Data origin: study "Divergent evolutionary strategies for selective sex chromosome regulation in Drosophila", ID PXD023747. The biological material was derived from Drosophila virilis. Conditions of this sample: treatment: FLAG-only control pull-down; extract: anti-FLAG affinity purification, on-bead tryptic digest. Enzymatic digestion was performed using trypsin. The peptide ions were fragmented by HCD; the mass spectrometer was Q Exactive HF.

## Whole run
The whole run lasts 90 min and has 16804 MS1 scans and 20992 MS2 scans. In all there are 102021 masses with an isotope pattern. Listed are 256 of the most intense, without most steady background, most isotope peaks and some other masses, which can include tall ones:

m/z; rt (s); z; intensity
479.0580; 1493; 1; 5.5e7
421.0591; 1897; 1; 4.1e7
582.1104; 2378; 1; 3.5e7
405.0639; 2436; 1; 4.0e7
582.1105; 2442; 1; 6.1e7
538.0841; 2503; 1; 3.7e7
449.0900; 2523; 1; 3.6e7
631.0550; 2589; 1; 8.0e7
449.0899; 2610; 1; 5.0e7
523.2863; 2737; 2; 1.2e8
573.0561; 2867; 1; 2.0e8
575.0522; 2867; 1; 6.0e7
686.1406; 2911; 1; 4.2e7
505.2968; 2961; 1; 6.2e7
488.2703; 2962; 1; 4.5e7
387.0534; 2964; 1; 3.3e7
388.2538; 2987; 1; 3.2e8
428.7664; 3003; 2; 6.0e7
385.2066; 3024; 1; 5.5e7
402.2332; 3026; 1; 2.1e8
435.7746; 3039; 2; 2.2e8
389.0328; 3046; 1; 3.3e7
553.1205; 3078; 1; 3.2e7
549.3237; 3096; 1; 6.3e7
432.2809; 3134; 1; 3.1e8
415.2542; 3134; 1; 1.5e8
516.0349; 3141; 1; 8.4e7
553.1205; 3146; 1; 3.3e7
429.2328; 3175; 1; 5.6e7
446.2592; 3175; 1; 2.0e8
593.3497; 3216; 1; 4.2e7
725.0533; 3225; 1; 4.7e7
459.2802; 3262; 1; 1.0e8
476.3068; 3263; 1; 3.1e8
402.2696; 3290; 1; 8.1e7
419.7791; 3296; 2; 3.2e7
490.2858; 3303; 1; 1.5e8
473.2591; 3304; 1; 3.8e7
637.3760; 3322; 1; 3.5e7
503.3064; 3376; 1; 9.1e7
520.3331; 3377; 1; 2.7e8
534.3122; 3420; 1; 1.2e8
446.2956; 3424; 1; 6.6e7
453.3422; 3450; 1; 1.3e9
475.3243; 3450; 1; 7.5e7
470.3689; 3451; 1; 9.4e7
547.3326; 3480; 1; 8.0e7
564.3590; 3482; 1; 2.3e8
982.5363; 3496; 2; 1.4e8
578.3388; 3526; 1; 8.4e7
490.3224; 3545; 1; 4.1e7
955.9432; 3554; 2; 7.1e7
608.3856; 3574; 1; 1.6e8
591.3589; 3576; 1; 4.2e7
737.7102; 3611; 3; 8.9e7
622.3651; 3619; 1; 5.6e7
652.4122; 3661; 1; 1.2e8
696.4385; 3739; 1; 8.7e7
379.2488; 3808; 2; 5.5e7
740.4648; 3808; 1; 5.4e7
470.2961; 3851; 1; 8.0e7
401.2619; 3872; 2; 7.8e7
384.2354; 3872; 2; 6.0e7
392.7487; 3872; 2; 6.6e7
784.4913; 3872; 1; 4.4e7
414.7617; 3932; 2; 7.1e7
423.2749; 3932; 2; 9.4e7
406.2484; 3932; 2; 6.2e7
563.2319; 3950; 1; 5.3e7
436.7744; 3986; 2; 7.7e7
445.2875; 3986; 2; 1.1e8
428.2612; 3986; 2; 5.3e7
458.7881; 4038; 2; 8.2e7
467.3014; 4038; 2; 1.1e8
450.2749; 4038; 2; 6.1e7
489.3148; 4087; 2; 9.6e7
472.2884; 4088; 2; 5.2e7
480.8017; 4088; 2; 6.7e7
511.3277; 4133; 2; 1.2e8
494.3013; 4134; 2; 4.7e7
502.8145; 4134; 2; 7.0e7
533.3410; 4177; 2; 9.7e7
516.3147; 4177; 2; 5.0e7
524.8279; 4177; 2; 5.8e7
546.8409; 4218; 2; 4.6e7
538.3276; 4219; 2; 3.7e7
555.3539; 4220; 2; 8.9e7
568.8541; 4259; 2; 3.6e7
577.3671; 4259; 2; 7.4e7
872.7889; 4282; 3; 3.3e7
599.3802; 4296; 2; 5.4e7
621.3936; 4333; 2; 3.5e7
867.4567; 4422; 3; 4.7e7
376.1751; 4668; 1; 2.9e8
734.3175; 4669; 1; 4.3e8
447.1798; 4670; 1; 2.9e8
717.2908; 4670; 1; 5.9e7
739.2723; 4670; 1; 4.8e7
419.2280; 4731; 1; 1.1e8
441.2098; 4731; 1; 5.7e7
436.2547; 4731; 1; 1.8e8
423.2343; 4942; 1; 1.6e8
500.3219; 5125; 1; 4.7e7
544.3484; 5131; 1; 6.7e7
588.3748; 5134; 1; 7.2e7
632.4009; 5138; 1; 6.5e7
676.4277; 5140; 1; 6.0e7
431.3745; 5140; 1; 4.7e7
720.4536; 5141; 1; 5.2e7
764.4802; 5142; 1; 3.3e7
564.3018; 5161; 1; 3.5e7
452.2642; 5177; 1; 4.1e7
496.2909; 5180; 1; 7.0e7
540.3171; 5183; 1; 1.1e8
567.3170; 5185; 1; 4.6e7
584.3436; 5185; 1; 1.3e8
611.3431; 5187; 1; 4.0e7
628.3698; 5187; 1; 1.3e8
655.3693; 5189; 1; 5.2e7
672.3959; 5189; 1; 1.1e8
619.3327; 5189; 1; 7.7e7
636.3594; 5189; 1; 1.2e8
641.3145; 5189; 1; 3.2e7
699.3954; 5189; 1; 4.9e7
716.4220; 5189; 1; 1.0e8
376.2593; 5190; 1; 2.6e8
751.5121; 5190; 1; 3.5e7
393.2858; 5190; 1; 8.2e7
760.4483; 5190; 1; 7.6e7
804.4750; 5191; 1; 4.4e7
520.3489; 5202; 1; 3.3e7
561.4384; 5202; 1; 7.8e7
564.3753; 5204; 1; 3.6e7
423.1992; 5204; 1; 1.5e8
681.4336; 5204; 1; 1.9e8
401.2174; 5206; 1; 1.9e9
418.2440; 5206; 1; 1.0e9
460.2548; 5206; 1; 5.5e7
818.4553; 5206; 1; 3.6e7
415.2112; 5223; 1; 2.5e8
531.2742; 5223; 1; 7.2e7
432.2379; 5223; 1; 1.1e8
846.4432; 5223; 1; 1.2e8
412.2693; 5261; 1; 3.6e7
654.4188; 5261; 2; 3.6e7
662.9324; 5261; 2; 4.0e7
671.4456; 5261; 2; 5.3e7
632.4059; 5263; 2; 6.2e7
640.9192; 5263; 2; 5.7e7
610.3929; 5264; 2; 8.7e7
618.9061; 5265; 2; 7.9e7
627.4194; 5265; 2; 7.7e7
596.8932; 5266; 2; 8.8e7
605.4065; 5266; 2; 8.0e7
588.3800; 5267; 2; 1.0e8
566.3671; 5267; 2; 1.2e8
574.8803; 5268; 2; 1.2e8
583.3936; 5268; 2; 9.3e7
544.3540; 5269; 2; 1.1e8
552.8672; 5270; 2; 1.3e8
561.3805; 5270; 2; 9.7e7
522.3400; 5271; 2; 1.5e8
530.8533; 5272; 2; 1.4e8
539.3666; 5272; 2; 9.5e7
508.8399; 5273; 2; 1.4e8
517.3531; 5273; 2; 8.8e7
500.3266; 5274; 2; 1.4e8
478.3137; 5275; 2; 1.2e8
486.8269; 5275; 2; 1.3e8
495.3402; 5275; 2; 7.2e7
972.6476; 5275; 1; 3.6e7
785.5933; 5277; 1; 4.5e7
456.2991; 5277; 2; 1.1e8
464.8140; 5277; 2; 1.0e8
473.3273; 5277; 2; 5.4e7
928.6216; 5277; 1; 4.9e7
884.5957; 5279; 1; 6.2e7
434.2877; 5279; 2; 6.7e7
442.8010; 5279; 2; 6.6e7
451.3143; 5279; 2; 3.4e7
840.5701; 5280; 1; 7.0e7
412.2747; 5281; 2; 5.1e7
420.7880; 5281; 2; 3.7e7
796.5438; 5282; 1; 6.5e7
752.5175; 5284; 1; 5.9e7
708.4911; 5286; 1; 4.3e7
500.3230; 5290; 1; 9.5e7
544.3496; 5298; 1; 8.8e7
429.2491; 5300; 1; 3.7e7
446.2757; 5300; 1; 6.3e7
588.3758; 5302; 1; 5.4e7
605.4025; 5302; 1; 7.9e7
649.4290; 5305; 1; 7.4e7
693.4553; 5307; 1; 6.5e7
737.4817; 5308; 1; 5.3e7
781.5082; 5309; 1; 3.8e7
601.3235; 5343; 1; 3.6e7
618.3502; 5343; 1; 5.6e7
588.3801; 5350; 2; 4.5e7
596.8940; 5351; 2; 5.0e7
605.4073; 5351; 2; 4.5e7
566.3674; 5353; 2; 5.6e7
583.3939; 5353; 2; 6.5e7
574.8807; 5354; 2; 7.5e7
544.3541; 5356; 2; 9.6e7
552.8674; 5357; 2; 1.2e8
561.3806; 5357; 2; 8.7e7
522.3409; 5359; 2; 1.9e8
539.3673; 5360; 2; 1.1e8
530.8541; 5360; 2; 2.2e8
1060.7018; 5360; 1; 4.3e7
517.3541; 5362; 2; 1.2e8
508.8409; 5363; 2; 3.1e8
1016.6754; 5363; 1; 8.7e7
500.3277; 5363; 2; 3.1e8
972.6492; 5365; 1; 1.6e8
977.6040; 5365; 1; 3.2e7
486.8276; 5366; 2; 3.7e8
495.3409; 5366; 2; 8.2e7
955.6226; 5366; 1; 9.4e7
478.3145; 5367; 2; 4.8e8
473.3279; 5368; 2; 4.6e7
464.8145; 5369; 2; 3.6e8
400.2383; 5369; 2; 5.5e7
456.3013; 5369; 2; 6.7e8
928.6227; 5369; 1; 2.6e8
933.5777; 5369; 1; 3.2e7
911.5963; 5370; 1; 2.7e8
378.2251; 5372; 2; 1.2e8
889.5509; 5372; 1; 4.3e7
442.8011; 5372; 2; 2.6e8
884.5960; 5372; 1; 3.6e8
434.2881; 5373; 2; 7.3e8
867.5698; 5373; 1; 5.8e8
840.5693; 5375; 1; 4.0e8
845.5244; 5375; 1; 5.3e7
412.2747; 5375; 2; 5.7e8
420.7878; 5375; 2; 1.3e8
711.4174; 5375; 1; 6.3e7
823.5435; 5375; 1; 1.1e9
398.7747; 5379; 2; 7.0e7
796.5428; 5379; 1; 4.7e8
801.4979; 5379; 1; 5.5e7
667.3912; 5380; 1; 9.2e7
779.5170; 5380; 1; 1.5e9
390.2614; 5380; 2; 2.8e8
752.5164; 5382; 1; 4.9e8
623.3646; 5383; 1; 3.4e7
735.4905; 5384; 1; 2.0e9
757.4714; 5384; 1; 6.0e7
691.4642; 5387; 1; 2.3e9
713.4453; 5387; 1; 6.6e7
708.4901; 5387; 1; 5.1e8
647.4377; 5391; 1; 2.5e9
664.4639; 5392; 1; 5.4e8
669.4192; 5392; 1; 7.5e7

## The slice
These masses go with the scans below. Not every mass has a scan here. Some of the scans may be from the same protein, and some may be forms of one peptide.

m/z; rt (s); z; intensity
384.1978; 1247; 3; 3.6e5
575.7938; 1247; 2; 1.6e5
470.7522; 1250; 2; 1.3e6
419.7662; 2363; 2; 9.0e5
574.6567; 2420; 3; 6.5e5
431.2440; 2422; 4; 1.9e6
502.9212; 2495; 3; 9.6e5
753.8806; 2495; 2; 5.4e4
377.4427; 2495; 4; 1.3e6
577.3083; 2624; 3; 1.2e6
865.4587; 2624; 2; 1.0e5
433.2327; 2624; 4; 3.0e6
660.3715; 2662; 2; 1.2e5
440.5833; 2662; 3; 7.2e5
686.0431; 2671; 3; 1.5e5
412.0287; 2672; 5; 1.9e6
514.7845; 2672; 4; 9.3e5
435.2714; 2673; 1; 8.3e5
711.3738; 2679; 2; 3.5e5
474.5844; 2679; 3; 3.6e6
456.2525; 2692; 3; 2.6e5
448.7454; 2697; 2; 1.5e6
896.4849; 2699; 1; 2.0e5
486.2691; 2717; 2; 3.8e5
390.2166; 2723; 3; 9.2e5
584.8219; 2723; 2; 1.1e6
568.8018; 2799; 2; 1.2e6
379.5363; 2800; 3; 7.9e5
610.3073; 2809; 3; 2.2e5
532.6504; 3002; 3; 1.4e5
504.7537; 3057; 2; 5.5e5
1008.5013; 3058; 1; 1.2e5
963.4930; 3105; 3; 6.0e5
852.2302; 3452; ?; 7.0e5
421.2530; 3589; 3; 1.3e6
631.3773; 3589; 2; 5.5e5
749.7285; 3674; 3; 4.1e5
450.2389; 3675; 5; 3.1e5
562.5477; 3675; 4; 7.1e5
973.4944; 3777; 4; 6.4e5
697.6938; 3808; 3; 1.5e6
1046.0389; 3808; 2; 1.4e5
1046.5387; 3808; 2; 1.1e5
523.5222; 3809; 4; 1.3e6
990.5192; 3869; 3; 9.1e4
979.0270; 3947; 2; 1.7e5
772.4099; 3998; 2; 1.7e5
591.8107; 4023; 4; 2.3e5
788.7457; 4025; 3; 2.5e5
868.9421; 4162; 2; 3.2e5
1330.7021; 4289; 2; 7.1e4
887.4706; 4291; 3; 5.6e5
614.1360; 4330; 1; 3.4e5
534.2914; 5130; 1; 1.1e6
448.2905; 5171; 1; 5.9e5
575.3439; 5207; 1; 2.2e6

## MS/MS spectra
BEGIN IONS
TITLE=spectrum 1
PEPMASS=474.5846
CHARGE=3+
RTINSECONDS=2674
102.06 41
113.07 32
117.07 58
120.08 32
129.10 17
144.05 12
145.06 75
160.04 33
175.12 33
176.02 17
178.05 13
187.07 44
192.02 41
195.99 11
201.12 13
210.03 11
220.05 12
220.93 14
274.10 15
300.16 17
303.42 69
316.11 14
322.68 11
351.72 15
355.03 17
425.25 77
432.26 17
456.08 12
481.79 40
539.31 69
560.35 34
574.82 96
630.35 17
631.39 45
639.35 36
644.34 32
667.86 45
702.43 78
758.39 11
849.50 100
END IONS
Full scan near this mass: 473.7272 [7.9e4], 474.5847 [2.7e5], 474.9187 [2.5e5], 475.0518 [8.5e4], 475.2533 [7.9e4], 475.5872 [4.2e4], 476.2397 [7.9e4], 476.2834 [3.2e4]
Ranked matches: {"SGEADIFAAKKER": "99%"}
Source protein: Large ribosomal subunit protein eL6 (Dvir\GJ24129, B4M101)
Marked peaks:
849.50,y(7)
574.82,y(10)^2
702.43,y(6)
425.25,y(7)^2
145.06,b(2)
539.31,y(9)^2
117.07,a(2)
667.86,y(12)^2
631.39,y(5)
187.07,internal GE
102.06,imm E
481.79,y(8)^2
639.35,y(11)^2
560.35,y(4)
175.12,y(1)
120.08,imm F
432.26,y(3)
630.35,y(11)-H2O^2
300.16,internal ADI
351.72,y(6)^2
274.10,b(3)
316.11,internal EAD

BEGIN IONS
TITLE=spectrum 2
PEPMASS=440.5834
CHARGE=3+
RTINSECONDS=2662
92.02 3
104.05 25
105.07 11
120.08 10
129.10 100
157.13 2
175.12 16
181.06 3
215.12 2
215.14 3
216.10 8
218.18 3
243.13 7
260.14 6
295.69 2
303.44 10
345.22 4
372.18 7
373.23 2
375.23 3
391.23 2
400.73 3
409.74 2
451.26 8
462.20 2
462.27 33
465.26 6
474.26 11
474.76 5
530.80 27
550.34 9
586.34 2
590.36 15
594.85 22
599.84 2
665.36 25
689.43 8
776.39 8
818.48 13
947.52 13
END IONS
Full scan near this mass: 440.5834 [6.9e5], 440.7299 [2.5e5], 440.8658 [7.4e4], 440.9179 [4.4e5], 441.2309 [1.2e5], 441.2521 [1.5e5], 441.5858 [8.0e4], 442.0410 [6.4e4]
Ranked matches: {"MKIEEVKSTVR": "99%"}
Source protein: RuvB-like helicase (Dvir\GJ23553, B4LWC5)
Marked peaks:
462.27,y(4)
530.80,y(9)^2
104.05,imm M
594.85,y(10)^2
175.12,y(1)
590.36,y(5)
947.52,y(8)
818.48,y(7)
474.26,y(8)^2
689.43,y(6)
243.13,internal IE
372.18,internal IEE
260.14,b(2)
465.26,y(8)-H2O^2
345.22,y(6)^2
215.14,internal IE-CO
375.23,y(3)
400.73,y(7)-H2O^2
295.69,y(5)^2
586.34,y(10)-NH3^2
409.74,y(7)^2
373.23,b(3)

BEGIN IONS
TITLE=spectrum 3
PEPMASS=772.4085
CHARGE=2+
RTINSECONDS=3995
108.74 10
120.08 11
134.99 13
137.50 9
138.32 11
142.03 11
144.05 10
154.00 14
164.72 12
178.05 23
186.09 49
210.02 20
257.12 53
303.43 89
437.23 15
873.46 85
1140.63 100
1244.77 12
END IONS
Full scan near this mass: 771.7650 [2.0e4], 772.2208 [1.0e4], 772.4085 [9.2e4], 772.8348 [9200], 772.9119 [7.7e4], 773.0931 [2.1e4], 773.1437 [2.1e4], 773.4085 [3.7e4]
Ranked matches: {"GQAFPGLPPYMLPR": "90%"}
Source protein: Uncharacterized protein, isoform D (Dvir\GJ24242, A0A0Q9WN71)
Marked peaks:
873.46,y(7)
257.12,b(3)
186.09,b(2)
437.23,y(7)^2
120.08,imm F

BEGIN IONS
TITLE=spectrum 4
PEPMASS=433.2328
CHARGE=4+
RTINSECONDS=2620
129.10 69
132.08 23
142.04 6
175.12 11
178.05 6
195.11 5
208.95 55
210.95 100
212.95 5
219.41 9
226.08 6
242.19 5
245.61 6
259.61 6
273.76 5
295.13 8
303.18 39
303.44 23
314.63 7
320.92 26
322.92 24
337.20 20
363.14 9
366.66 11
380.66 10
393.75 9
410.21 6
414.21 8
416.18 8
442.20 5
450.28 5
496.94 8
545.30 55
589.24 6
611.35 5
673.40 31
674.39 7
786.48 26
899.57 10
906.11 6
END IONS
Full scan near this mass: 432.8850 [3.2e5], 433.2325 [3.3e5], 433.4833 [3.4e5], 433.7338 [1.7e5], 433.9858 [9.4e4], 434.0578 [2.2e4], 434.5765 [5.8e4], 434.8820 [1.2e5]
Ranked matches: {"NQHENHAILKIEGAR": "99%"}
Source protein: Large ribosomal subunit protein eL33 (Dvir\GJ24565, B4LZC4)
Marked peaks:
545.30,y(5)
303.18,y(3)
673.40,y(6)
786.48,y(7)
337.20,y(6)^2
175.12,y(1)
899.57,y(8)
380.66,b(6)^2
363.14,b(3)-NH3
393.75,y(7)^2
414.21,y(4)-H2O
416.18,b(7)^2
226.08,b(2)-NH3
611.35,y(11)^2
450.28,y(8)^2

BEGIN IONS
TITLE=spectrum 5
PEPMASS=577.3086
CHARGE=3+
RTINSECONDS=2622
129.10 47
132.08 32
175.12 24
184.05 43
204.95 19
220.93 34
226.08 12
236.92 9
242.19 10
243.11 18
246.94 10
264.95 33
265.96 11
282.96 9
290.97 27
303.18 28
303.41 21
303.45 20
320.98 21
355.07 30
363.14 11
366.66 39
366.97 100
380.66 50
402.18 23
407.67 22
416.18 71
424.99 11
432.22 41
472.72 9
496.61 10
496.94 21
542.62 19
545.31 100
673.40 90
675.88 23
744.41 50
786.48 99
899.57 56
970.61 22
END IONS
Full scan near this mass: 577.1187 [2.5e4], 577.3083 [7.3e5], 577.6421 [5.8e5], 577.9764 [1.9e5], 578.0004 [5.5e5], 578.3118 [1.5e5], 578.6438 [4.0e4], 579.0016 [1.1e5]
Same neutral mass as scan 4, in a different charge state and at about the same time. The peaks in common include scan 4's b(6)^2, b(7)^2, y(1), y(3), y(5), y(6), y(7) and y(8).
Ranked matches: {"NQHENHAILKIEGAR": "99%"}
Source protein: Large ribosomal subunit protein eL33 (Dvir\GJ24565, B4LZC4)
Marked peaks:
545.31,y(5)
786.48,y(7)
673.40,y(6)
416.18,b(7)^2
899.57,y(8)
380.66,b(6)^2
744.41,y(13)^2
432.22,y(4)
303.18,y(3)
175.12,y(1)
675.88,y(12)^2
407.67,b(7)-NH3^2
970.61,y(9)
243.11,b(2)
226.08,b(2)-NH3
363.14,b(3)-NH3
496.61,y(13)^3
242.19,internal LK
472.72,b(8)^2

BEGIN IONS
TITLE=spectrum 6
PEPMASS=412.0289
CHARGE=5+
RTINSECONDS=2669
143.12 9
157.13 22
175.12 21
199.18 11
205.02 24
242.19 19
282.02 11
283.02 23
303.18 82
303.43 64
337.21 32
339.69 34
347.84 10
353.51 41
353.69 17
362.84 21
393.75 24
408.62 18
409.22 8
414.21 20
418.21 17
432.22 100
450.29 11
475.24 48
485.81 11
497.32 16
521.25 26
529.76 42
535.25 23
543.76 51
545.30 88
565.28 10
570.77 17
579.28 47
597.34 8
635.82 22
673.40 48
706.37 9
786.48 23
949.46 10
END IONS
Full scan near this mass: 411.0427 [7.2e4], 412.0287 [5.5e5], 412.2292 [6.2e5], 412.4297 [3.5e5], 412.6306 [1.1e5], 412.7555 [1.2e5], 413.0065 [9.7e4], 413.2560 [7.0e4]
Relative to scan 5, this peptide measures about 326.20 Da heavier. Shared peaks include scan 5's y(1), y(3), y(4), y(5), y(6) and y(7). Moved by the same mass, divided by the ion's charge: that scan's b(6)^2 to 543.76 (b(9)^2 here), b(7)^2 to 579.28 (b(10)^2 here), b(8)^2 to 635.82 (b(11)^2 here).
Ranked matches: {"GLRNQHENHAILKIEGAR": "99%"}
Source protein: Large ribosomal subunit protein eL33 (Dvir\GJ24565, B4LZC4)
Marked peaks:
432.22,y(4)
545.30,y(5)
303.18,y(3)
543.76,b(9)^2
673.40,y(6)
475.24,b(8)^2
579.28,b(10)^2
337.21,y(6)^2
393.75,y(7)^2
786.48,y(7)
535.25,b(9)-NH3^2
635.82,b(11)^2
175.12,y(1)
362.84,b(9)^3
414.21,y(4)-H2O
242.19,internal LK
408.62,prec-NH3^5
418.21,b(7)^2
353.69,b(6)^2
570.77,b(10)-NH3^2
450.29,y(8)^2
485.81,y(9)^2
949.46,b(8)
706.37,b(6)
143.12,a(2)

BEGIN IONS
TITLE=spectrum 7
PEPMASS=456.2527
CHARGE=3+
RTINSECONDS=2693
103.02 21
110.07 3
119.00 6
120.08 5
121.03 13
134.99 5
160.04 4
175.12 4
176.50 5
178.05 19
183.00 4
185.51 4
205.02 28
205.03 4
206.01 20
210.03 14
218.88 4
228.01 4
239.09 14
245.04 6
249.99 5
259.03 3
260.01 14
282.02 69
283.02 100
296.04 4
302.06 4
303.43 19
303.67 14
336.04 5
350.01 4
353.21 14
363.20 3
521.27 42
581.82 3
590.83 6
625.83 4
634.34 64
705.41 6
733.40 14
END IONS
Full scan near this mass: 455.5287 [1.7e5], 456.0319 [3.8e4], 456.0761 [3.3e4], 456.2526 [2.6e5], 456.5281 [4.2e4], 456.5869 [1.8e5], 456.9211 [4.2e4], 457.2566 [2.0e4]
Ranked matches: {"VSQRYVIGTSTR": "99%"}
Source protein: Large ribosomal subunit protein eL6 (Dvir\GJ24129, B4M101)
Marked peaks:
634.34,b(5)
521.27,y(5)
733.40,b(6)
705.41,a(6)
590.83,y(10)^2
625.83,y(11)-NH3^2
175.12,y(1)
363.20,y(3)
581.82,y(10)-H2O^2

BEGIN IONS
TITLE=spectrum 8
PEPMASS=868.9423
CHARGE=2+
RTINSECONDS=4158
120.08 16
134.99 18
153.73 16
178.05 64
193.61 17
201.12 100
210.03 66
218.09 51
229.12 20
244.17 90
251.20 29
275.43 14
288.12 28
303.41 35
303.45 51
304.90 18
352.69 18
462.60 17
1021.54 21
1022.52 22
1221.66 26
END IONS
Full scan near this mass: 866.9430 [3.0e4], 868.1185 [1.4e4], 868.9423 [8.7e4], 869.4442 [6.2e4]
Ranked matches: {"DISEASIWDTYVLPK": "90%"}
Source protein: 40S ribosomal protein S26 (Dvir\GJ19840, B4LTB2)
Marked peaks:
201.12,a(2)
244.17,y(2)
288.12,internal SEA
1221.66,y(10)
1021.54,y(8)
229.12,b(2)

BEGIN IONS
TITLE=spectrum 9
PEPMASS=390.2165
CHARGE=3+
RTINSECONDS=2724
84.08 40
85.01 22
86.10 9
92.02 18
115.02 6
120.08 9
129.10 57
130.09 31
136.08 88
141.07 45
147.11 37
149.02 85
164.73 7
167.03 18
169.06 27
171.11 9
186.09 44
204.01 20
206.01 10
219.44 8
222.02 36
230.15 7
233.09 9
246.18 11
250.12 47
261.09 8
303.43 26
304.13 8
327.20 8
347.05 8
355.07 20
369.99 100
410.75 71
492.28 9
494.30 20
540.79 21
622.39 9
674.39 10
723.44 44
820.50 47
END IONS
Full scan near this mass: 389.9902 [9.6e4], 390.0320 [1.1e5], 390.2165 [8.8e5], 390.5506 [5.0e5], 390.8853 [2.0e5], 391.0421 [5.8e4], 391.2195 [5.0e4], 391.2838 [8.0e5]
Ranked matches: {"ANYPTKTFVK": "99%"}
Source protein: Large ribosomal subunit protein eL6 (Dvir\GJ24129, B4M101)
Marked peaks:
136.08,imm Y
410.75,y(7)^2
129.10,y(1)-H2O
820.50,y(7)
723.44,y(6)
186.09,b(2)
84.08,imm K-NH3
147.11,y(1)
130.09,y(1)-NH3
169.06,b(2)-NH3
540.79,y(9)-NH3^2
494.30,y(4)
246.18,y(2)
674.39,internal PTKTFV
622.39,y(5)
492.28,y(8)^2
120.08,imm F
327.20,internal PTK
230.15,internal TK

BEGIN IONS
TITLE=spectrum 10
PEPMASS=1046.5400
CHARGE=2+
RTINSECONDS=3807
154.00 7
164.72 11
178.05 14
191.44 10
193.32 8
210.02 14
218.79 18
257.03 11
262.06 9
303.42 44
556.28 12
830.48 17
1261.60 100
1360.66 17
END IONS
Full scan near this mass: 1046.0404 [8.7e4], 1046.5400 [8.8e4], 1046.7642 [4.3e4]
Ranked matches: {"VDLGAFKVPEHLNDAYFR with an M+1 precursor": "60%"}
Source protein: Large ribosomal subunit protein eL6 (Dvir\GJ24129, B4M101), if the peptide is right
Marked peaks:
1261.60,y(10)
1360.66,y(11)
830.48,b(8)
556.28,y(4)

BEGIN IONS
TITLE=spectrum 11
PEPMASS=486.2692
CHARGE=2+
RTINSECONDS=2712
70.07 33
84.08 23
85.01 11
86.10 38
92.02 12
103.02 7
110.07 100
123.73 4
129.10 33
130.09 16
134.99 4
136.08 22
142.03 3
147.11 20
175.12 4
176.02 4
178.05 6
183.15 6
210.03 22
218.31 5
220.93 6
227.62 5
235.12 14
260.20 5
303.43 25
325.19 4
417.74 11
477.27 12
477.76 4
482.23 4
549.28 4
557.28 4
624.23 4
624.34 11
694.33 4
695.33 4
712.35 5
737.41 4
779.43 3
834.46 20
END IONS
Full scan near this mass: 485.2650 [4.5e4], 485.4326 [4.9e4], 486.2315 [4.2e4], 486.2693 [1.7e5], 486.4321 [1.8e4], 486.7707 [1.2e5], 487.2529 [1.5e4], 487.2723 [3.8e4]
Ranked matches: {"HPLNSYLK": "99%"}
Source protein: Large ribosomal subunit protein eL6 (Dvir\GJ24129, B4M101)
Marked peaks:
110.07,imm H
86.10,imm L/I
70.07,imm P
129.10,y(1)-H2O
84.08,imm K-NH3
136.08,imm Y
147.11,y(1)
834.46,y(7)
130.09,y(1)-NH3
235.12,b(2)
477.27,prec-H2O^2
624.34,y(5)
417.74,y(7)^2
260.20,y(2)
712.35,b(6)
477.76,prec-NH3^2
549.28,b(5)
695.33,b(6)-NH3
694.33,b(6)-H2O
737.41,y(6)
325.19,internal PLN

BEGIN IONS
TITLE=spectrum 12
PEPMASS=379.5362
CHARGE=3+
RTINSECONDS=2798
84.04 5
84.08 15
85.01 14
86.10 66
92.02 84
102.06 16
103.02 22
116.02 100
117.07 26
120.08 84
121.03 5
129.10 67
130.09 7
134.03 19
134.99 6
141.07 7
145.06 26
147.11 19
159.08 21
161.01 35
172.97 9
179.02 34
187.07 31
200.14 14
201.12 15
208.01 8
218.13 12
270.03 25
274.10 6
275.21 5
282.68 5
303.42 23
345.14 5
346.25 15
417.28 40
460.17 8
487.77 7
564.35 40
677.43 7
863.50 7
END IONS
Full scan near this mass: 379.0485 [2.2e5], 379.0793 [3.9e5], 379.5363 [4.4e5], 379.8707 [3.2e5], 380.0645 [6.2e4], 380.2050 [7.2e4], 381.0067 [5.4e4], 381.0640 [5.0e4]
Compared with scan 1, the neutral mass is about 285.15 Da lighter. The peaks in common include scan 1's b(2) and b(3). Shifted by that mass: scan 1's y(3) to 147.11 (y(1) here), y(4) to 275.21 (y(2) here), y(5) to 346.25 (y(3) here), y(6) to 417.28 (y(4) here), y(7) to 564.35 (y(5) here).
Ranked matches: {"SGEADIFAAKK": "99%"}
Source protein: Large ribosomal subunit protein eL6 (Dvir\GJ24129, B4M101)
Marked peaks:
120.08,imm F
129.10,y(1)-H2O
86.10,imm L/I
417.28,y(4)
564.35,y(5)
117.07,a(2)
145.06,b(2)
147.11,y(1)
102.06,imm E
84.08,imm K-NH3
346.25,y(3)
460.17,b(5)
677.43,y(6)
863.50,y(8)
487.77,y(9)-H2O^2
130.09,y(1)-NH3
274.10,b(3)
275.21,y(2)
345.14,b(4)
282.68,y(5)^2
84.04,imm E-H2O

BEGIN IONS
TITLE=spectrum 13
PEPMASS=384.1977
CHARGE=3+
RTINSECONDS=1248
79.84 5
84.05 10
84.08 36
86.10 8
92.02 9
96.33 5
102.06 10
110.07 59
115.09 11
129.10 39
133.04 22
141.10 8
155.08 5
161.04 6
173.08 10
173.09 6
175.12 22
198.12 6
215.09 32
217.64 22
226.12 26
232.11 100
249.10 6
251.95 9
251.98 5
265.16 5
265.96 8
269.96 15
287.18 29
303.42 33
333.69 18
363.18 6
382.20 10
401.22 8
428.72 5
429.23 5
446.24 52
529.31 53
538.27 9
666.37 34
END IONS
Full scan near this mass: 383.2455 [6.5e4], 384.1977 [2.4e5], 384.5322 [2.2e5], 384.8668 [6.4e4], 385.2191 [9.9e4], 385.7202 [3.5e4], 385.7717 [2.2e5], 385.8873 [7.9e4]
Ranked matches: {"C(cam)VPQHPERK": "90%"}
Source protein: Large ribosomal subunit protein eL33 (Dvir\GJ24565, B4LZC4)
Marked peaks:
232.11,a(2)
110.07,imm H
529.31,y(4)
446.24,y(7)^2
129.10,y(1)-H2O
84.08,imm K-NH3
666.37,y(5)
226.12,internal PQ
133.04,a(1)
333.69,y(5)^2
84.05,imm E-H2O
102.06,imm E
363.18,internal PQH
198.12,internal PQ-CO
265.16,y(4)^2

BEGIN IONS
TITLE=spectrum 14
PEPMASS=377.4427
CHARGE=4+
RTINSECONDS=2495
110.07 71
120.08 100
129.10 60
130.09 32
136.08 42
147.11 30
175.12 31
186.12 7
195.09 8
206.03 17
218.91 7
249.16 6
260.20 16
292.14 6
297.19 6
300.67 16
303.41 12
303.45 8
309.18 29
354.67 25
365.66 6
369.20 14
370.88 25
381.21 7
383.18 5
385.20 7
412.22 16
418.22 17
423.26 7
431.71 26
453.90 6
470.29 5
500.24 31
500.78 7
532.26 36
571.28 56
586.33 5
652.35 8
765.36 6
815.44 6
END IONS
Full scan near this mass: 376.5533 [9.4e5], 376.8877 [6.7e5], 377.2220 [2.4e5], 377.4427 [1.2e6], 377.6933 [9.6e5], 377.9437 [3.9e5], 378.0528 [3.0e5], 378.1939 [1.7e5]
Ranked matches: {"FNRNLPGHAMGHR": "99%"}
Source protein: Large ribosomal subunit protein eL33 (Dvir\GJ24565, B4LZC4)
Marked peaks:
120.08,imm F
110.07,imm H
571.28,y(5)
532.26,b(4)
175.12,y(1)
500.24,y(4)
431.71,y(8)^2
354.67,y(6)^2
418.22,b(3)
369.20,y(3)
195.09,internal GH
385.20,internal NRN
453.90,y(12)^3
765.36,y(7)
383.18,y(7)^2

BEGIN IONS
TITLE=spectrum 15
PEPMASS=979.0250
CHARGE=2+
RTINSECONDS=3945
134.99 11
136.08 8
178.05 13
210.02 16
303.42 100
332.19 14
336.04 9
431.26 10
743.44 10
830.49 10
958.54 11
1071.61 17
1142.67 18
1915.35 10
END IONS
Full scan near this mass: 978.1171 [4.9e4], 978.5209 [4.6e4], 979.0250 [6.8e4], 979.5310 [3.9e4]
Ranked matches: {"GLGLDETGAAIQSAAGLVGQK with an M+1 precursor": "90%"}
Source protein: RuvB-like helicase (Dvir\GJ23553, B4LWC5)
Marked peaks:
1142.67,y(12)
1071.61,y(11)
332.19,y(3)
958.54,y(10)
743.44,y(8)
830.49,y(9)
431.26,y(4)

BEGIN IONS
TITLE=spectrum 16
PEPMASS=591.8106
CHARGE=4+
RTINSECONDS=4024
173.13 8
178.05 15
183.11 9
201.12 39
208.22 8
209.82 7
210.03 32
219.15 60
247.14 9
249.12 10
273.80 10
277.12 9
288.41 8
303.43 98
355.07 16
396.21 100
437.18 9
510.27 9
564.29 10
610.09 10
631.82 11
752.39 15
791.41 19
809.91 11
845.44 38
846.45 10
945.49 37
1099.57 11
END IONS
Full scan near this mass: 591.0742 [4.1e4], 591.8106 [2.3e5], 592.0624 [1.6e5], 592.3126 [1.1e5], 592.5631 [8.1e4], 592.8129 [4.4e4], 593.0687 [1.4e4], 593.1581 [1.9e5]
Ranked matches: {"VFEVSLADLQKDIDPERSFR": "90%"}
Source protein: Small ribosomal subunit protein eS1 (RpS3A, B4MEW8)
Marked peaks:
396.21,y(6)^2
219.15,a(2)
201.12,internal SL
845.44,y(14)^2
945.49,y(16)^2
791.41,y(6)
752.39,y(12)^2
631.82,y(10)^2
809.91,y(13)^2
249.12,internal FE-CO
510.27,y(8)^2
247.14,b(2)
183.11,internal SL-H2O
277.12,internal FE
173.13,internal SL-CO

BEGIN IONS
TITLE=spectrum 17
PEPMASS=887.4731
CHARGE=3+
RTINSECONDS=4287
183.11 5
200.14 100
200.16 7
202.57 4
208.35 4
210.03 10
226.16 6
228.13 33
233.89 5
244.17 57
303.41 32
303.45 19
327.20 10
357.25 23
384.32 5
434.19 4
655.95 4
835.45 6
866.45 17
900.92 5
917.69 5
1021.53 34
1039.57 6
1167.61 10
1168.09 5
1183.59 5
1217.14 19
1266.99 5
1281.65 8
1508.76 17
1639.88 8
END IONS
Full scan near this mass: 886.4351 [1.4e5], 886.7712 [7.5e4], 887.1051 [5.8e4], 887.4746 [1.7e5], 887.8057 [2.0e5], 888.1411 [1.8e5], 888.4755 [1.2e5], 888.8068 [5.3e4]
Ranked matches: {"NIVEAAAVRDISEASIWDTYVLPK": "90%"}
Source protein: 40S ribosomal protein S26 (Dvir\GJ19840, B4LTB2)
Marked peaks:
200.14,a(2)
244.17,y(2)
1021.53,y(8)
228.13,b(2)
357.25,y(3)
1217.14,y(22)^2
1508.76,y(13)
327.20,b(3)
1167.61,y(21)^2
1639.88,b(16)
835.45,y(7)

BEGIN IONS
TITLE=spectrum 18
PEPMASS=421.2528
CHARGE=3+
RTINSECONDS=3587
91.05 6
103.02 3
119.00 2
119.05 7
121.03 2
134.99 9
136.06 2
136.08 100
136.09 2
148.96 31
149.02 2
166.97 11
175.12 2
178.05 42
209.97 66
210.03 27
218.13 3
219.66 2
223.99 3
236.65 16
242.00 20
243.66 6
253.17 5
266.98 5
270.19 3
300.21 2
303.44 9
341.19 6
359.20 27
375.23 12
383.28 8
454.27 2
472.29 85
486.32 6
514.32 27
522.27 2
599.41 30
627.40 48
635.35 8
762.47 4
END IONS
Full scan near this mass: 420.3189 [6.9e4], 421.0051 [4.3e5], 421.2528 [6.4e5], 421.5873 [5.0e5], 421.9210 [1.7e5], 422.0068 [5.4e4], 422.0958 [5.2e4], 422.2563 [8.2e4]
Ranked matches: {"IRIMLYPSRI": "99%"}
Source protein: Large ribosomal subunit protein eL33 (Dvir\GJ24565, B4LZC4)
Marked peaks:
136.08,imm Y
472.29,y(4)
627.40,b(5)
599.41,a(5)
514.32,b(4)
236.65,y(4)^2
375.23,y(3)
383.28,b(3)
635.35,y(5)
486.32,a(4)
341.19,internal PSR
253.17,b(2)-NH3
270.19,b(2)
454.27,y(4)-H2O

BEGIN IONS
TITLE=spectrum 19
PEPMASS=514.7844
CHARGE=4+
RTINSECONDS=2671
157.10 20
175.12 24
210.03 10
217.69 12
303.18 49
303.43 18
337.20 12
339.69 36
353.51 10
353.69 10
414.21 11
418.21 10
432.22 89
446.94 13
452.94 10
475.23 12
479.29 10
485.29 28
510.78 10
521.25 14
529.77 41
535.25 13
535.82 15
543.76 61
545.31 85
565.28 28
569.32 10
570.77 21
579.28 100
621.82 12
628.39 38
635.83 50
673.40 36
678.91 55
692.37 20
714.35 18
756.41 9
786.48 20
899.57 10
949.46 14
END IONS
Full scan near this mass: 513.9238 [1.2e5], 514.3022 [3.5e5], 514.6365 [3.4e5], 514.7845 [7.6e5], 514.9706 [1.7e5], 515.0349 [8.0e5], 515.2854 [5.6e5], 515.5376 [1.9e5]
The same neutral mass as scan 6, at another charge and at about the same time. The peaks in common include scan 6's b(11)^2, y(1), y(3), y(4), y(5), y(6), y(6)^2 and y(7).
Ranked matches: {"GLRNQHENHAILKIEGAR": "99%"}
Source protein: Large ribosomal subunit protein eL33 (Dvir\GJ24565, B4LZC4)
Marked peaks:
579.28,b(10)^2
432.22,y(4)
545.31,y(5)
543.76,b(9)^2
635.83,b(11)^2
303.18,y(3)
673.40,y(6)
175.12,y(1)
570.77,b(10)-NH3^2
692.37,b(12)^2
786.48,y(7)
949.46,b(8)
535.25,b(9)-NH3^2
337.20,y(6)^2
475.23,b(8)^2
414.21,y(4)-H2O
569.32,b(5)
899.57,y(8)
353.69,b(6)^2
418.21,b(7)^2
756.41,b(13)^2

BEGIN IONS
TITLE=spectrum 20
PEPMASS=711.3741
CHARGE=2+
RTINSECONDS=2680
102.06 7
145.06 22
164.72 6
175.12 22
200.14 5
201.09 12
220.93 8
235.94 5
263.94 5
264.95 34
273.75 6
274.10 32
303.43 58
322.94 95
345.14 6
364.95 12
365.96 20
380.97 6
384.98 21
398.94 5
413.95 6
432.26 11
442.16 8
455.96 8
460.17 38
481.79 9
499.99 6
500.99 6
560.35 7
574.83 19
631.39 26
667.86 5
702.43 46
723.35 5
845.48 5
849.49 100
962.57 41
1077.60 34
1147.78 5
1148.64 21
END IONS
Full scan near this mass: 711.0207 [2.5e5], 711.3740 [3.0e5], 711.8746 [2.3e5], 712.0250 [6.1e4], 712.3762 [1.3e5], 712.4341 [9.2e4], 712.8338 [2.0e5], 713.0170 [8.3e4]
Same neutral mass as scan 1, at another charge and at about the same time. The peaks in common include scan 1's y(3), y(4), y(5), y(6), y(7), y(8)^2, y(10)^2 and y(12)^2.
Ranked matches: {"SGEADIFAAKKER": "99%"}
Source protein: Large ribosomal subunit protein eL6 (Dvir\GJ24129, B4M101)
Marked peaks:
849.49,y(7)
702.43,y(6)
962.57,y(8)
460.17,b(5)
1077.60,y(9)
274.10,b(3)
631.39,y(5)
175.12,y(1)
145.06,b(2)
1148.64,y(10)
574.83,y(10)^2
201.09,internal EA
432.26,y(3)
481.79,y(8)^2
442.16,b(5)-H2O
560.35,y(4)
102.06,imm E
345.14,b(4)
667.86,y(12)^2
200.14,internal AK

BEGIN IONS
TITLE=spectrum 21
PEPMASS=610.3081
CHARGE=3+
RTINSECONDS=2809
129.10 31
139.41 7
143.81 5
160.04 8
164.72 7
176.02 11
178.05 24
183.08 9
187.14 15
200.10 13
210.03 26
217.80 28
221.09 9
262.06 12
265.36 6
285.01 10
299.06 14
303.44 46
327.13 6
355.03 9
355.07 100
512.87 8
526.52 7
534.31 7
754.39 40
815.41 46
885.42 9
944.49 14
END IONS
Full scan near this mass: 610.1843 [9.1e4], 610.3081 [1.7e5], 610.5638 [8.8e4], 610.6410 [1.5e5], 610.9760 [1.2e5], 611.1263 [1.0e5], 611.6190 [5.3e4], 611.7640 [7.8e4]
Ranked matches: {"AQALRDTSTMGYMAGKK": "90%"}
Source protein: Heat shock protein 83 (Dvir\Hsp83, B4LFU3)
Marked peaks:
815.41,y(15)^2
754.39,y(7)
129.10,y(1)-H2O
944.49,b(9)
200.10,b(2)
885.42,y(8)
183.08,b(2)-NH3
534.31,y(5)

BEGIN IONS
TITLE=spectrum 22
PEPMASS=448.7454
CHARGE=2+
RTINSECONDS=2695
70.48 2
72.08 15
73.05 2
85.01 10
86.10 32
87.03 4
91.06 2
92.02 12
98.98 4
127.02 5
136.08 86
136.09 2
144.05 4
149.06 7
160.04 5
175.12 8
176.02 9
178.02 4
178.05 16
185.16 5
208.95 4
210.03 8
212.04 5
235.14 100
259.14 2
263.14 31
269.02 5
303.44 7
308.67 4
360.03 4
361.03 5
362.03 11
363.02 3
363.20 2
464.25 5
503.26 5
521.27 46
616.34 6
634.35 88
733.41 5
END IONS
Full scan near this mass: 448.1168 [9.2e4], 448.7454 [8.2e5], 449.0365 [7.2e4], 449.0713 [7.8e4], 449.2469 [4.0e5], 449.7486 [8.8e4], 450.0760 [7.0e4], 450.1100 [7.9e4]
Against scan 7, this peptide measures about 470.26 Da lighter. Recurring here: that scan's y(1), y(3) and y(5). Shifted by that mass: scan 7's b(6) to 263.14 (b(2) here).
Ranked matches: {"YVIGTSTR": "99%"}
Source protein: Large ribosomal subunit protein eL6 (Dvir\GJ24129, B4M101)
Marked peaks:
235.14,a(2)
634.35,y(6)
136.08,imm Y
521.27,y(5)
86.10,imm L/I
263.14,b(2)
72.08,imm V
175.12,y(1)
616.34,y(6)-H2O
733.41,y(7)
503.26,y(5)-H2O
464.25,y(4)
308.67,y(6)-H2O^2
363.20,y(3)
259.14,y(2)-NH3

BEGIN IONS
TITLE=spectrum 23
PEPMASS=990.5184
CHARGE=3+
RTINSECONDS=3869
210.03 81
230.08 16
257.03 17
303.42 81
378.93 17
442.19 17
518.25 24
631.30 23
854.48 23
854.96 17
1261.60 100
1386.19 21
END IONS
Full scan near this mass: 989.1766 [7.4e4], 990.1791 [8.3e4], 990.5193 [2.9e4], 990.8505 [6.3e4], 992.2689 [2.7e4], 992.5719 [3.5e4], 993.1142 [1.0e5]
Ranked matches: {"YVIGTSTRVDLGAFKVPEHLNDAYFR with an M+1 precursor": "60%"}
Source protein: Large ribosomal subunit protein eL6 (Dvir\GJ24129, B4M101), if the peptide is right
Marked peaks:
1261.60,y(10)
518.25,y(8)^2
854.48,b(16)^2
631.30,y(10)^2

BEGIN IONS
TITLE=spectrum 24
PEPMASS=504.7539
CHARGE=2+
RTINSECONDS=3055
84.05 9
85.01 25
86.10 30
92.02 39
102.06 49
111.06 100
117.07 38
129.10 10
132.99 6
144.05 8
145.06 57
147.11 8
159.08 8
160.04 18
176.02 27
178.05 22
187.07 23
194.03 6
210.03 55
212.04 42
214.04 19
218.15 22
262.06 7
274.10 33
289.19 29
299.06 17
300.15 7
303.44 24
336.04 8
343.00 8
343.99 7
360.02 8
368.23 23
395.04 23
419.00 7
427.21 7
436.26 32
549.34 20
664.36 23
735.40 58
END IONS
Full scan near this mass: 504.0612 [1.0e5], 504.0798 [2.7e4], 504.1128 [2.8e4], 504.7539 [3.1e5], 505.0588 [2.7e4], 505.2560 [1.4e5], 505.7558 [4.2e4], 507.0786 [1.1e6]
Relative to scan 12, this peptide measures about 128.09 Da lighter. The peaks in common include scan 12's b(2), b(3) and y(1). Moved by the same mass: that scan's y(3) to 218.15 (y(2) here), y(4) to 289.19 (y(3) here), y(5) to 436.26 (y(4) here), y(6) to 549.34 (y(5) here), y(8) to 735.40 (y(7) here).
Ranked matches: {"SGEADIFAAK": "99%"}
Source protein: Large ribosomal subunit protein eL6 (Dvir\GJ24129, B4M101)
Marked peaks:
735.40,y(7)
145.06,b(2)
102.06,imm E
117.07,a(2)
274.10,b(3)
436.26,y(4)
86.10,imm L/I
289.19,y(3)
664.36,y(6)
218.15,y(2)
549.34,y(5)
129.10,y(1)-H2O
84.05,imm E-H2O
147.11,y(1)
300.15,internal ADI

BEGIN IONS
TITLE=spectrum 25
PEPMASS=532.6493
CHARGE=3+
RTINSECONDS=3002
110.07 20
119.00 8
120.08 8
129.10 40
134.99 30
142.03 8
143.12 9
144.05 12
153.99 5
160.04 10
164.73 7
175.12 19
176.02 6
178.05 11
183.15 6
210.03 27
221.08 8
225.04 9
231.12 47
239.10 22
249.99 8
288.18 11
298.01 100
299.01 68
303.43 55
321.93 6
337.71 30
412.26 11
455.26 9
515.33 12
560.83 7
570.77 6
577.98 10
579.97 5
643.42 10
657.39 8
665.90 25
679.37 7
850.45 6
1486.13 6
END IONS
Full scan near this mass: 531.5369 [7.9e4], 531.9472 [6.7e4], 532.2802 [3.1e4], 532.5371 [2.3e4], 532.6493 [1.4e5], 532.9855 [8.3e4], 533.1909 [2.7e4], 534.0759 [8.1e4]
Ranked matches: {"KHPLNSYLKGGILR": "85%"}
Source protein: Large ribosomal subunit protein eL6 (Dvir\GJ24129, B4M101)
Marked peaks:
665.90,y(12)^2
110.07,imm H
175.12,y(1)
515.33,y(5)
643.42,y(6)
657.39,y(12)-NH3^2
560.83,y(10)^2

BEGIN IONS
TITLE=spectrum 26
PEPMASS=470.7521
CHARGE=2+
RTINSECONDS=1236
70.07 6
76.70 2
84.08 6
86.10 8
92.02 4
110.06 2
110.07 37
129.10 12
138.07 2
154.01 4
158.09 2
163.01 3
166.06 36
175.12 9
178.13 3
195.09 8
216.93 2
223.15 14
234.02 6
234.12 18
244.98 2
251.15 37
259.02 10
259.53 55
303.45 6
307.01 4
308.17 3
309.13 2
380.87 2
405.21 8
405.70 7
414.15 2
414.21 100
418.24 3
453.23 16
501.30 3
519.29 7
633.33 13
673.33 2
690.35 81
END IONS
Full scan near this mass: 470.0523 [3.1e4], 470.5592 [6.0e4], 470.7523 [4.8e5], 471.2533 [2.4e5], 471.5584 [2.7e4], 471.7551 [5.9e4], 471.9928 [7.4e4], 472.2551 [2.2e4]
Ranked matches: {"IHGNTGSVR": "99%"}
Source protein: Large ribosomal subunit protein eL33 (Dvir\GJ24565, B4LZC4)
Marked peaks:
414.21,y(8)^2
690.35,y(7)
110.07,imm H
251.15,b(2)
223.15,a(2)
633.33,y(6)
175.12,y(1)
405.21,y(8)-H2O^2
195.09,internal HG
86.10,imm L/I
405.70,y(8)-NH3^2
519.29,y(5)
308.17,b(3)
418.24,y(4)
673.33,y(7)-NH3
309.13,internal HGN
158.09,y(1)-NH3

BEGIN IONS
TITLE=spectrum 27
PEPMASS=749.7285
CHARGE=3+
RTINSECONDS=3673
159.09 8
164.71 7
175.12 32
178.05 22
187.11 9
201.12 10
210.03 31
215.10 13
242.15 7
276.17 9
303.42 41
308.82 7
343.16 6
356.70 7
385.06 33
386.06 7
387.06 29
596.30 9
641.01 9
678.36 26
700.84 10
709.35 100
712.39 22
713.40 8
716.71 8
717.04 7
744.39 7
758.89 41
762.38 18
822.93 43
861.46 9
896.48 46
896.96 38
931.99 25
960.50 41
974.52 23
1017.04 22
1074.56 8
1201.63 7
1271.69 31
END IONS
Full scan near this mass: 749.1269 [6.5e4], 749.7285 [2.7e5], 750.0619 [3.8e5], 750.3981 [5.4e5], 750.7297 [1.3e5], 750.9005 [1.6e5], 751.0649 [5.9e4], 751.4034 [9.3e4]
Ranked matches: {"VDLGAFKVPEHLNDAYFRR": "99%"}
Source protein: Large ribosomal subunit protein eL6 (Dvir\GJ24129, B4M101)
Marked peaks:
709.35,y(11)^2
896.48,y(14)^2
822.93,y(13)^2
758.89,y(12)^2
960.50,y(16)^2
175.12,y(1)
678.36,y(17)^3
931.99,y(15)^2
1017.04,y(17)^2
712.39,y(5)
215.10,b(2)
700.84,y(11)-NH3^2
596.30,y(9)^2
187.11,a(2)
276.17,internal FK
713.40,b(7)-H2O
1074.56,y(18)^2
356.70,y(5)^2
343.16,internal LND

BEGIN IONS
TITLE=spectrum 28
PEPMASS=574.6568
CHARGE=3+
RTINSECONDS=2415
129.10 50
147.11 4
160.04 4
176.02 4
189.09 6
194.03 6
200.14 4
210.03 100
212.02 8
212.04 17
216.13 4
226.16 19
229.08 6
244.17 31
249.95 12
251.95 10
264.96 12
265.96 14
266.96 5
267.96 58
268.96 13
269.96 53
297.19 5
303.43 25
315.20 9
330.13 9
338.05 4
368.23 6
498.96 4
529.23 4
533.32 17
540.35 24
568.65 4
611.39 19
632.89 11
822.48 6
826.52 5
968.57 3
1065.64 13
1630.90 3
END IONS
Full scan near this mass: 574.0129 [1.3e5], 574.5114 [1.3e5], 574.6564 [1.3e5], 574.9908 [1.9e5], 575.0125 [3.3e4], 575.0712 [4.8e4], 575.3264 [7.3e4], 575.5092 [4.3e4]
Ranked matches: {"(ac)-ADTQAKPAASKAPKAPK": "99%"}
Source protein: Large ribosomal subunit protein eL33 (Dvir\GJ24565, B4LZC4)
Marked peaks:
129.10,y(1)-H2O
244.17,y(2)
540.35,y(5)
611.39,y(6)
226.16,y(2)-H2O
533.32,y(11)^2
1065.64,y(11)
632.89,y(13)^2
315.20,y(3)
330.13,b(3)
229.08,b(2)
368.23,internal AKPA
297.19,y(3)-H2O
826.52,y(8)
147.11,y(1)
568.65,prec-H2O^3
529.23,b(5)
968.57,y(10)

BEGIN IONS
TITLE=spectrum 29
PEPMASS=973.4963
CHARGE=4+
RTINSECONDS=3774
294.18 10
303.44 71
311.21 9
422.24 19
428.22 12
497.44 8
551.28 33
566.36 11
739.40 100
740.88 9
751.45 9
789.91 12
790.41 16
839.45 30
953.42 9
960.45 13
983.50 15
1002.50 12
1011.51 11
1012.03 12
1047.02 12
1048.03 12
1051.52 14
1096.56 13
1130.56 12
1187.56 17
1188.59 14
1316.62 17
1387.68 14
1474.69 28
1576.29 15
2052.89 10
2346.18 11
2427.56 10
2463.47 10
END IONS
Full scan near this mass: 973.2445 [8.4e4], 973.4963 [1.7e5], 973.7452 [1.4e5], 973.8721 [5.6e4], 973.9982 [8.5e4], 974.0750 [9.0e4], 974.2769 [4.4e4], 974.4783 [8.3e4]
Ranked matches: {"LLELHGDGGGKTTEAVVSAEGAVIDRPEGYEPPVQEAV with an M+1 precursor": "60%"}
Source protein: Small ribosomal subunit protein eS1 (RpS3A, B4MEW8), if the peptide is right
Marked peaks:
739.40,y(7)
551.28,internal PPVQE
839.45,b(17)^2
422.24,internal PPVQ
790.41,b(16)^2+i
1576.29,b(31)^2
1096.56,b(23)^2
789.91,b(16)^2
428.22,y(4)-H2O
1002.50,b(21)-H2O^2
1047.02,b(22)^2
1011.51,b(21)^2
294.18,internal PPV

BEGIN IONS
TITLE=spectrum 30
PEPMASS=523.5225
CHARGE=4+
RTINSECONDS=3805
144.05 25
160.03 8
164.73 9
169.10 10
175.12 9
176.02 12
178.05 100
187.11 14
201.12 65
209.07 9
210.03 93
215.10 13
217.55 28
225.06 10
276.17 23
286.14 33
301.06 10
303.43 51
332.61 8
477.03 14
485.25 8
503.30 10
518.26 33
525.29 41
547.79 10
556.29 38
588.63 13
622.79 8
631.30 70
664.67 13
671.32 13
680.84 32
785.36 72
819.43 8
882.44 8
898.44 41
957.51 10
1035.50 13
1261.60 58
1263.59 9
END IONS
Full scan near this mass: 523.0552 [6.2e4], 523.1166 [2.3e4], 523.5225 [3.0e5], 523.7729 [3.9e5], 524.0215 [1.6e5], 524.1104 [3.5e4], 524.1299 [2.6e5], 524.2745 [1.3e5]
Relative to scan 27, this peptide measures about 156.10 Da lighter. Shared peaks include that scan's b(2) and y(1). Moved by the same mass, divided by the ion's charge: scan 27's y(5) to 556.29 (y(4) here), y(9)^2 to 518.26 (y(8)^2 here), y(11)^2 to 631.30 (y(10)^2 here), y(12)^2 to 680.84 (y(11)^2 here), y(16)^2 to 882.44 (y(15)^2 here).
Ranked matches: {"VDLGAFKVPEHLNDAYFR": "99%"}
Source protein: Large ribosomal subunit protein eL6 (Dvir\GJ24129, B4M101)
Marked peaks:
785.36,y(6)
631.30,y(10)^2
1261.60,y(10)
898.44,y(7)
556.29,y(4)
518.26,y(8)^2
286.14,internal DLG
680.84,y(11)^2
276.17,internal FK
187.11,a(2)
215.10,b(2)
664.67,y(17)^3
588.63,y(15)^3
671.32,y(5)
1035.50,y(8)
175.12,y(1)
622.79,y(10)-NH3^2
882.44,y(15)^2
485.25,y(3)

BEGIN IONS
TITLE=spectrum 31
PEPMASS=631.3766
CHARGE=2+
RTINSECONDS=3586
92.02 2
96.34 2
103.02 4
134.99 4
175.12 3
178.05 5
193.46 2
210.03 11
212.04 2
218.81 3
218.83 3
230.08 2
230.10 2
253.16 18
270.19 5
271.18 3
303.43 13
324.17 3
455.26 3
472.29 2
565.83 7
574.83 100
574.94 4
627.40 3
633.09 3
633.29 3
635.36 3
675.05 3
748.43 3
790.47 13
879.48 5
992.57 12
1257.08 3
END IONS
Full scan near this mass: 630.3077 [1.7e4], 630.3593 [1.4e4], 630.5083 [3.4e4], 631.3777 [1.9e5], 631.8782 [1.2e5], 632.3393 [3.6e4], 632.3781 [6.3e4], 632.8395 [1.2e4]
The same neutral mass as scan 18, in a different charge state and at about the same time. Recurring here: scan 18's b(2), b(5), y(4) and y(5).
Ranked matches: {"IRIMLYPSRI": "99%"}
Source protein: Large ribosomal subunit protein eL33 (Dvir\GJ24565, B4LZC4)
Marked peaks:
574.83,y(9)^2
253.16,b(2)-NH3
790.47,b(6)
992.57,y(8)
565.83,b(9)^2
270.19,b(2)
879.48,y(7)
635.36,y(5)
748.43,y(6)
455.26,y(4)-NH3
627.40,b(5)
271.18,y(2)-NH3
472.29,y(4)

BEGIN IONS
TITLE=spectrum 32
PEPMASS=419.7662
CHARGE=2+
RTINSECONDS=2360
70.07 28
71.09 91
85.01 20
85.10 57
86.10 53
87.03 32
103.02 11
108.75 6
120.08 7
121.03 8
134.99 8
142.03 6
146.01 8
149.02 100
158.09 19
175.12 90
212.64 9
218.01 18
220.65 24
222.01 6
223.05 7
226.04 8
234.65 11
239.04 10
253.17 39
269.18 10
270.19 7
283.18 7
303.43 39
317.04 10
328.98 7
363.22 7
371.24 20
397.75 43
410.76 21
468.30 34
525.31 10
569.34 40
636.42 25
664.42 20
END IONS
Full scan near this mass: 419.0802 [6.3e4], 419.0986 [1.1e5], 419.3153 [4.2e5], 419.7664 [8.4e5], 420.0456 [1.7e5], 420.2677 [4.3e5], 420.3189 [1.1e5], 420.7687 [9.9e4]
Ranked matches: {"IRTPPVR": "98%"}
Source protein: 40S ribosomal protein S26 (Dvir\GJ19840, B4LTB2)
Marked peaks:
175.12,y(1)
86.10,imm L/I
569.34,y(5)
253.17,b(2)-NH3
468.30,b(4)
70.07,imm P
636.42,a(6)
410.76,prec-H2O^2
371.24,b(3)
664.42,b(6)
158.09,y(1)-NH3
234.65,b(4)^2
270.19,b(2)
283.18,b(5)^2
363.22,y(6)^2

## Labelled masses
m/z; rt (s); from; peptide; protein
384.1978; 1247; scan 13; C(cam)VPQHPERK; Large ribosomal subunit protein eL33 (B4LZC4)
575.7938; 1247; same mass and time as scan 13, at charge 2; C(cam)VPQHPERK; Large ribosomal subunit protein eL33 (B4LZC4)
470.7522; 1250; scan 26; IHGNTGSVR; Large ribosomal subunit protein eL33 (B4LZC4)
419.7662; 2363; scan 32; IRTPPVR; 40S ribosomal protein S26 (B4LTB2)
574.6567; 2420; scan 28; (ac)-ADTQAKPAASKAPKAPK; Large ribosomal subunit protein eL33 (B4LZC4)
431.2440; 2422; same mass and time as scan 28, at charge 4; (ac)-ADTQAKPAASKAPKAPK; Large ribosomal subunit protein eL33 (B4LZC4)
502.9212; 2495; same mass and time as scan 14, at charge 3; FNRNLPGHAMGHR; Large ribosomal subunit protein eL33 (B4LZC4)
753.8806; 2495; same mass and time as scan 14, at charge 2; FNRNLPGHAMGHR; Large ribosomal subunit protein eL33 (B4LZC4)
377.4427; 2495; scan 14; FNRNLPGHAMGHR; Large ribosomal subunit protein eL33 (B4LZC4)
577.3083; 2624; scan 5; NQHENHAILKIEGAR; Large ribosomal subunit protein eL33 (B4LZC4)
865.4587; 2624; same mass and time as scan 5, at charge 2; NQHENHAILKIEGAR; Large ribosomal subunit protein eL33 (B4LZC4)
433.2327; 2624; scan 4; NQHENHAILKIEGAR; Large ribosomal subunit protein eL33 (B4LZC4)
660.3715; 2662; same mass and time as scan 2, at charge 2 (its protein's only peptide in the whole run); MKIEEVKSTVR; RuvB-like helicase (B4LWC5) (rests on one peptide)
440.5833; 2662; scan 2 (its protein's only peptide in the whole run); MKIEEVKSTVR; RuvB-like helicase (B4LWC5) (rests on one peptide)
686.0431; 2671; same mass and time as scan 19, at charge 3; GLRNQHENHAILKIEGAR; Large ribosomal subunit protein eL33 (B4LZC4)
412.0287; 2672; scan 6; GLRNQHENHAILKIEGAR; Large ribosomal subunit protein eL33 (B4LZC4)
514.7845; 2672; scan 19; GLRNQHENHAILKIEGAR; Large ribosomal subunit protein eL33 (B4LZC4)
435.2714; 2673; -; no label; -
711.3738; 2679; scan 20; SGEADIFAAKKER; Large ribosomal subunit protein eL6 (B4M101)
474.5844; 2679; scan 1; SGEADIFAAKKER; Large ribosomal subunit protein eL6 (B4M101)
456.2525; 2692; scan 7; VSQRYVIGTSTR; Large ribosomal subunit protein eL6 (B4M101)
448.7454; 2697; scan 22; YVIGTSTR; Large ribosomal subunit protein eL6 (B4M101)
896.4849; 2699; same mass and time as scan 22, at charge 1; YVIGTSTR; Large ribosomal subunit protein eL6 (B4M101)
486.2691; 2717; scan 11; HPLNSYLK; Large ribosomal subunit protein eL6 (B4M101)
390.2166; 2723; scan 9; ANYPTKTFVK; Large ribosomal subunit protein eL6 (B4M101)
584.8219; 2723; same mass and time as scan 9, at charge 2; ANYPTKTFVK; Large ribosomal subunit protein eL6 (B4M101)
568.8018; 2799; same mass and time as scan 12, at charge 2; SGEADIFAAKK; Large ribosomal subunit protein eL6 (B4M101)
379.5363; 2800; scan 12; SGEADIFAAKK; Large ribosomal subunit protein eL6 (B4M101)
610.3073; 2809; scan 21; AQALRDTSTMGYMAGKK; Dvir\Hsp83
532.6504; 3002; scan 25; KHPLNSYLKGGILR; Large ribosomal subunit protein eL6 (B4M101)
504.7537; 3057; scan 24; SGEADIFAAK; Large ribosomal subunit protein eL6 (B4M101)
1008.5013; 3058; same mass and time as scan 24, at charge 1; SGEADIFAAK; Large ribosomal subunit protein eL6 (B4M101)
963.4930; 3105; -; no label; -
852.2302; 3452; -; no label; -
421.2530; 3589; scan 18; IRIMLYPSRI; Large ribosomal subunit protein eL33 (B4LZC4)
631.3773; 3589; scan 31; IRIMLYPSRI; Large ribosomal subunit protein eL33 (B4LZC4)
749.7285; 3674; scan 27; VDLGAFKVPEHLNDAYFRR; Large ribosomal subunit protein eL6 (B4M101)
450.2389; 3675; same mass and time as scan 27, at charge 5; VDLGAFKVPEHLNDAYFRR; Large ribosomal subunit protein eL6 (B4M101)
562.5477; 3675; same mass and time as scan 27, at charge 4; VDLGAFKVPEHLNDAYFRR; Large ribosomal subunit protein eL6 (B4M101)
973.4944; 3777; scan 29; LLELHGDGGGKTTEAVVSAEGAVIDRPEGYEPPVQEAV with an M+1 precursor (uncertain); RpS3A, if the peptide is right
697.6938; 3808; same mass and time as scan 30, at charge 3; VDLGAFKVPEHLNDAYFR; Large ribosomal subunit protein eL6 (B4M101)
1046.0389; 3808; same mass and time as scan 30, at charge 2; VDLGAFKVPEHLNDAYFR; Large ribosomal subunit protein eL6 (B4M101)
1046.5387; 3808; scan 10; VDLGAFKVPEHLNDAYFR with an M+1 precursor (uncertain); Large ribosomal subunit protein eL6 (B4M101), if the peptide is right
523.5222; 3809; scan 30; VDLGAFKVPEHLNDAYFR; Large ribosomal subunit protein eL6 (B4M101)
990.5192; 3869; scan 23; YVIGTSTRVDLGAFKVPEHLNDAYFR with an M+1 precursor (uncertain); Large ribosomal subunit protein eL6 (B4M101), if the peptide is right
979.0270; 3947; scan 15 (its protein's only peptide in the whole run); GLGLDETGAAIQSAAGLVGQK with an M+1 precursor; RuvB-like helicase (B4LWC5) (rests on one peptide)
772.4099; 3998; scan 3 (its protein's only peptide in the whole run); GQAFPGLPPYMLPR; Uncharacterized protein, isoform D (A0A0Q9WN71) (rests on one peptide)
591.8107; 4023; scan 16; VFEVSLADLQKDIDPERSFR; RpS3A
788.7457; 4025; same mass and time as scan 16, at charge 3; VFEVSLADLQKDIDPERSFR; RpS3A
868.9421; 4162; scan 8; DISEASIWDTYVLPK; 40S ribosomal protein S26 (B4LTB2)
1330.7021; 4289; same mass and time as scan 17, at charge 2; NIVEAAAVRDISEASIWDTYVLPK; 40S ribosomal protein S26 (B4LTB2)
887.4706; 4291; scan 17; NIVEAAAVRDISEASIWDTYVLPK; 40S ribosomal protein S26 (B4LTB2)
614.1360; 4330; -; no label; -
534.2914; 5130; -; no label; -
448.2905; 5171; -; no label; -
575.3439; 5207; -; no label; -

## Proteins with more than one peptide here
- Scans 1, 7, 9, 11, 12, 20, 22, 24, 25, 27 and 30: 10 peptides of Large ribosomal subunit protein eL6 (Dvir\GJ24129, B4M101). These scans cover residues 19-32, 86-95, 159-189 and 198-210 of its 262 residues. Scans 10 and 23 may belong here too.
- Scans 2 and 15: 2 peptides of RuvB-like helicase (Dvir\GJ23553, B4LWC5). These scans cover residues 1-11 and 23-43 of its 456 residues.
- Scans 4, 5, 6, 13, 14, 18, 19, 26, 28 and 31: 7 peptides of Large ribosomal subunit protein eL33 (Dvir\GJ24565, B4LZC4). These scans cover residues 2-18, 64-81, 105-113, 126-134 and 137-159 of its 159 residues.
- Scans 8, 17 and 32: 3 peptides of 40S ribosomal protein S26 (Dvir\GJ19840, B4LTB2). These scans cover residues 43-66 and 94-100 of its 114 residues.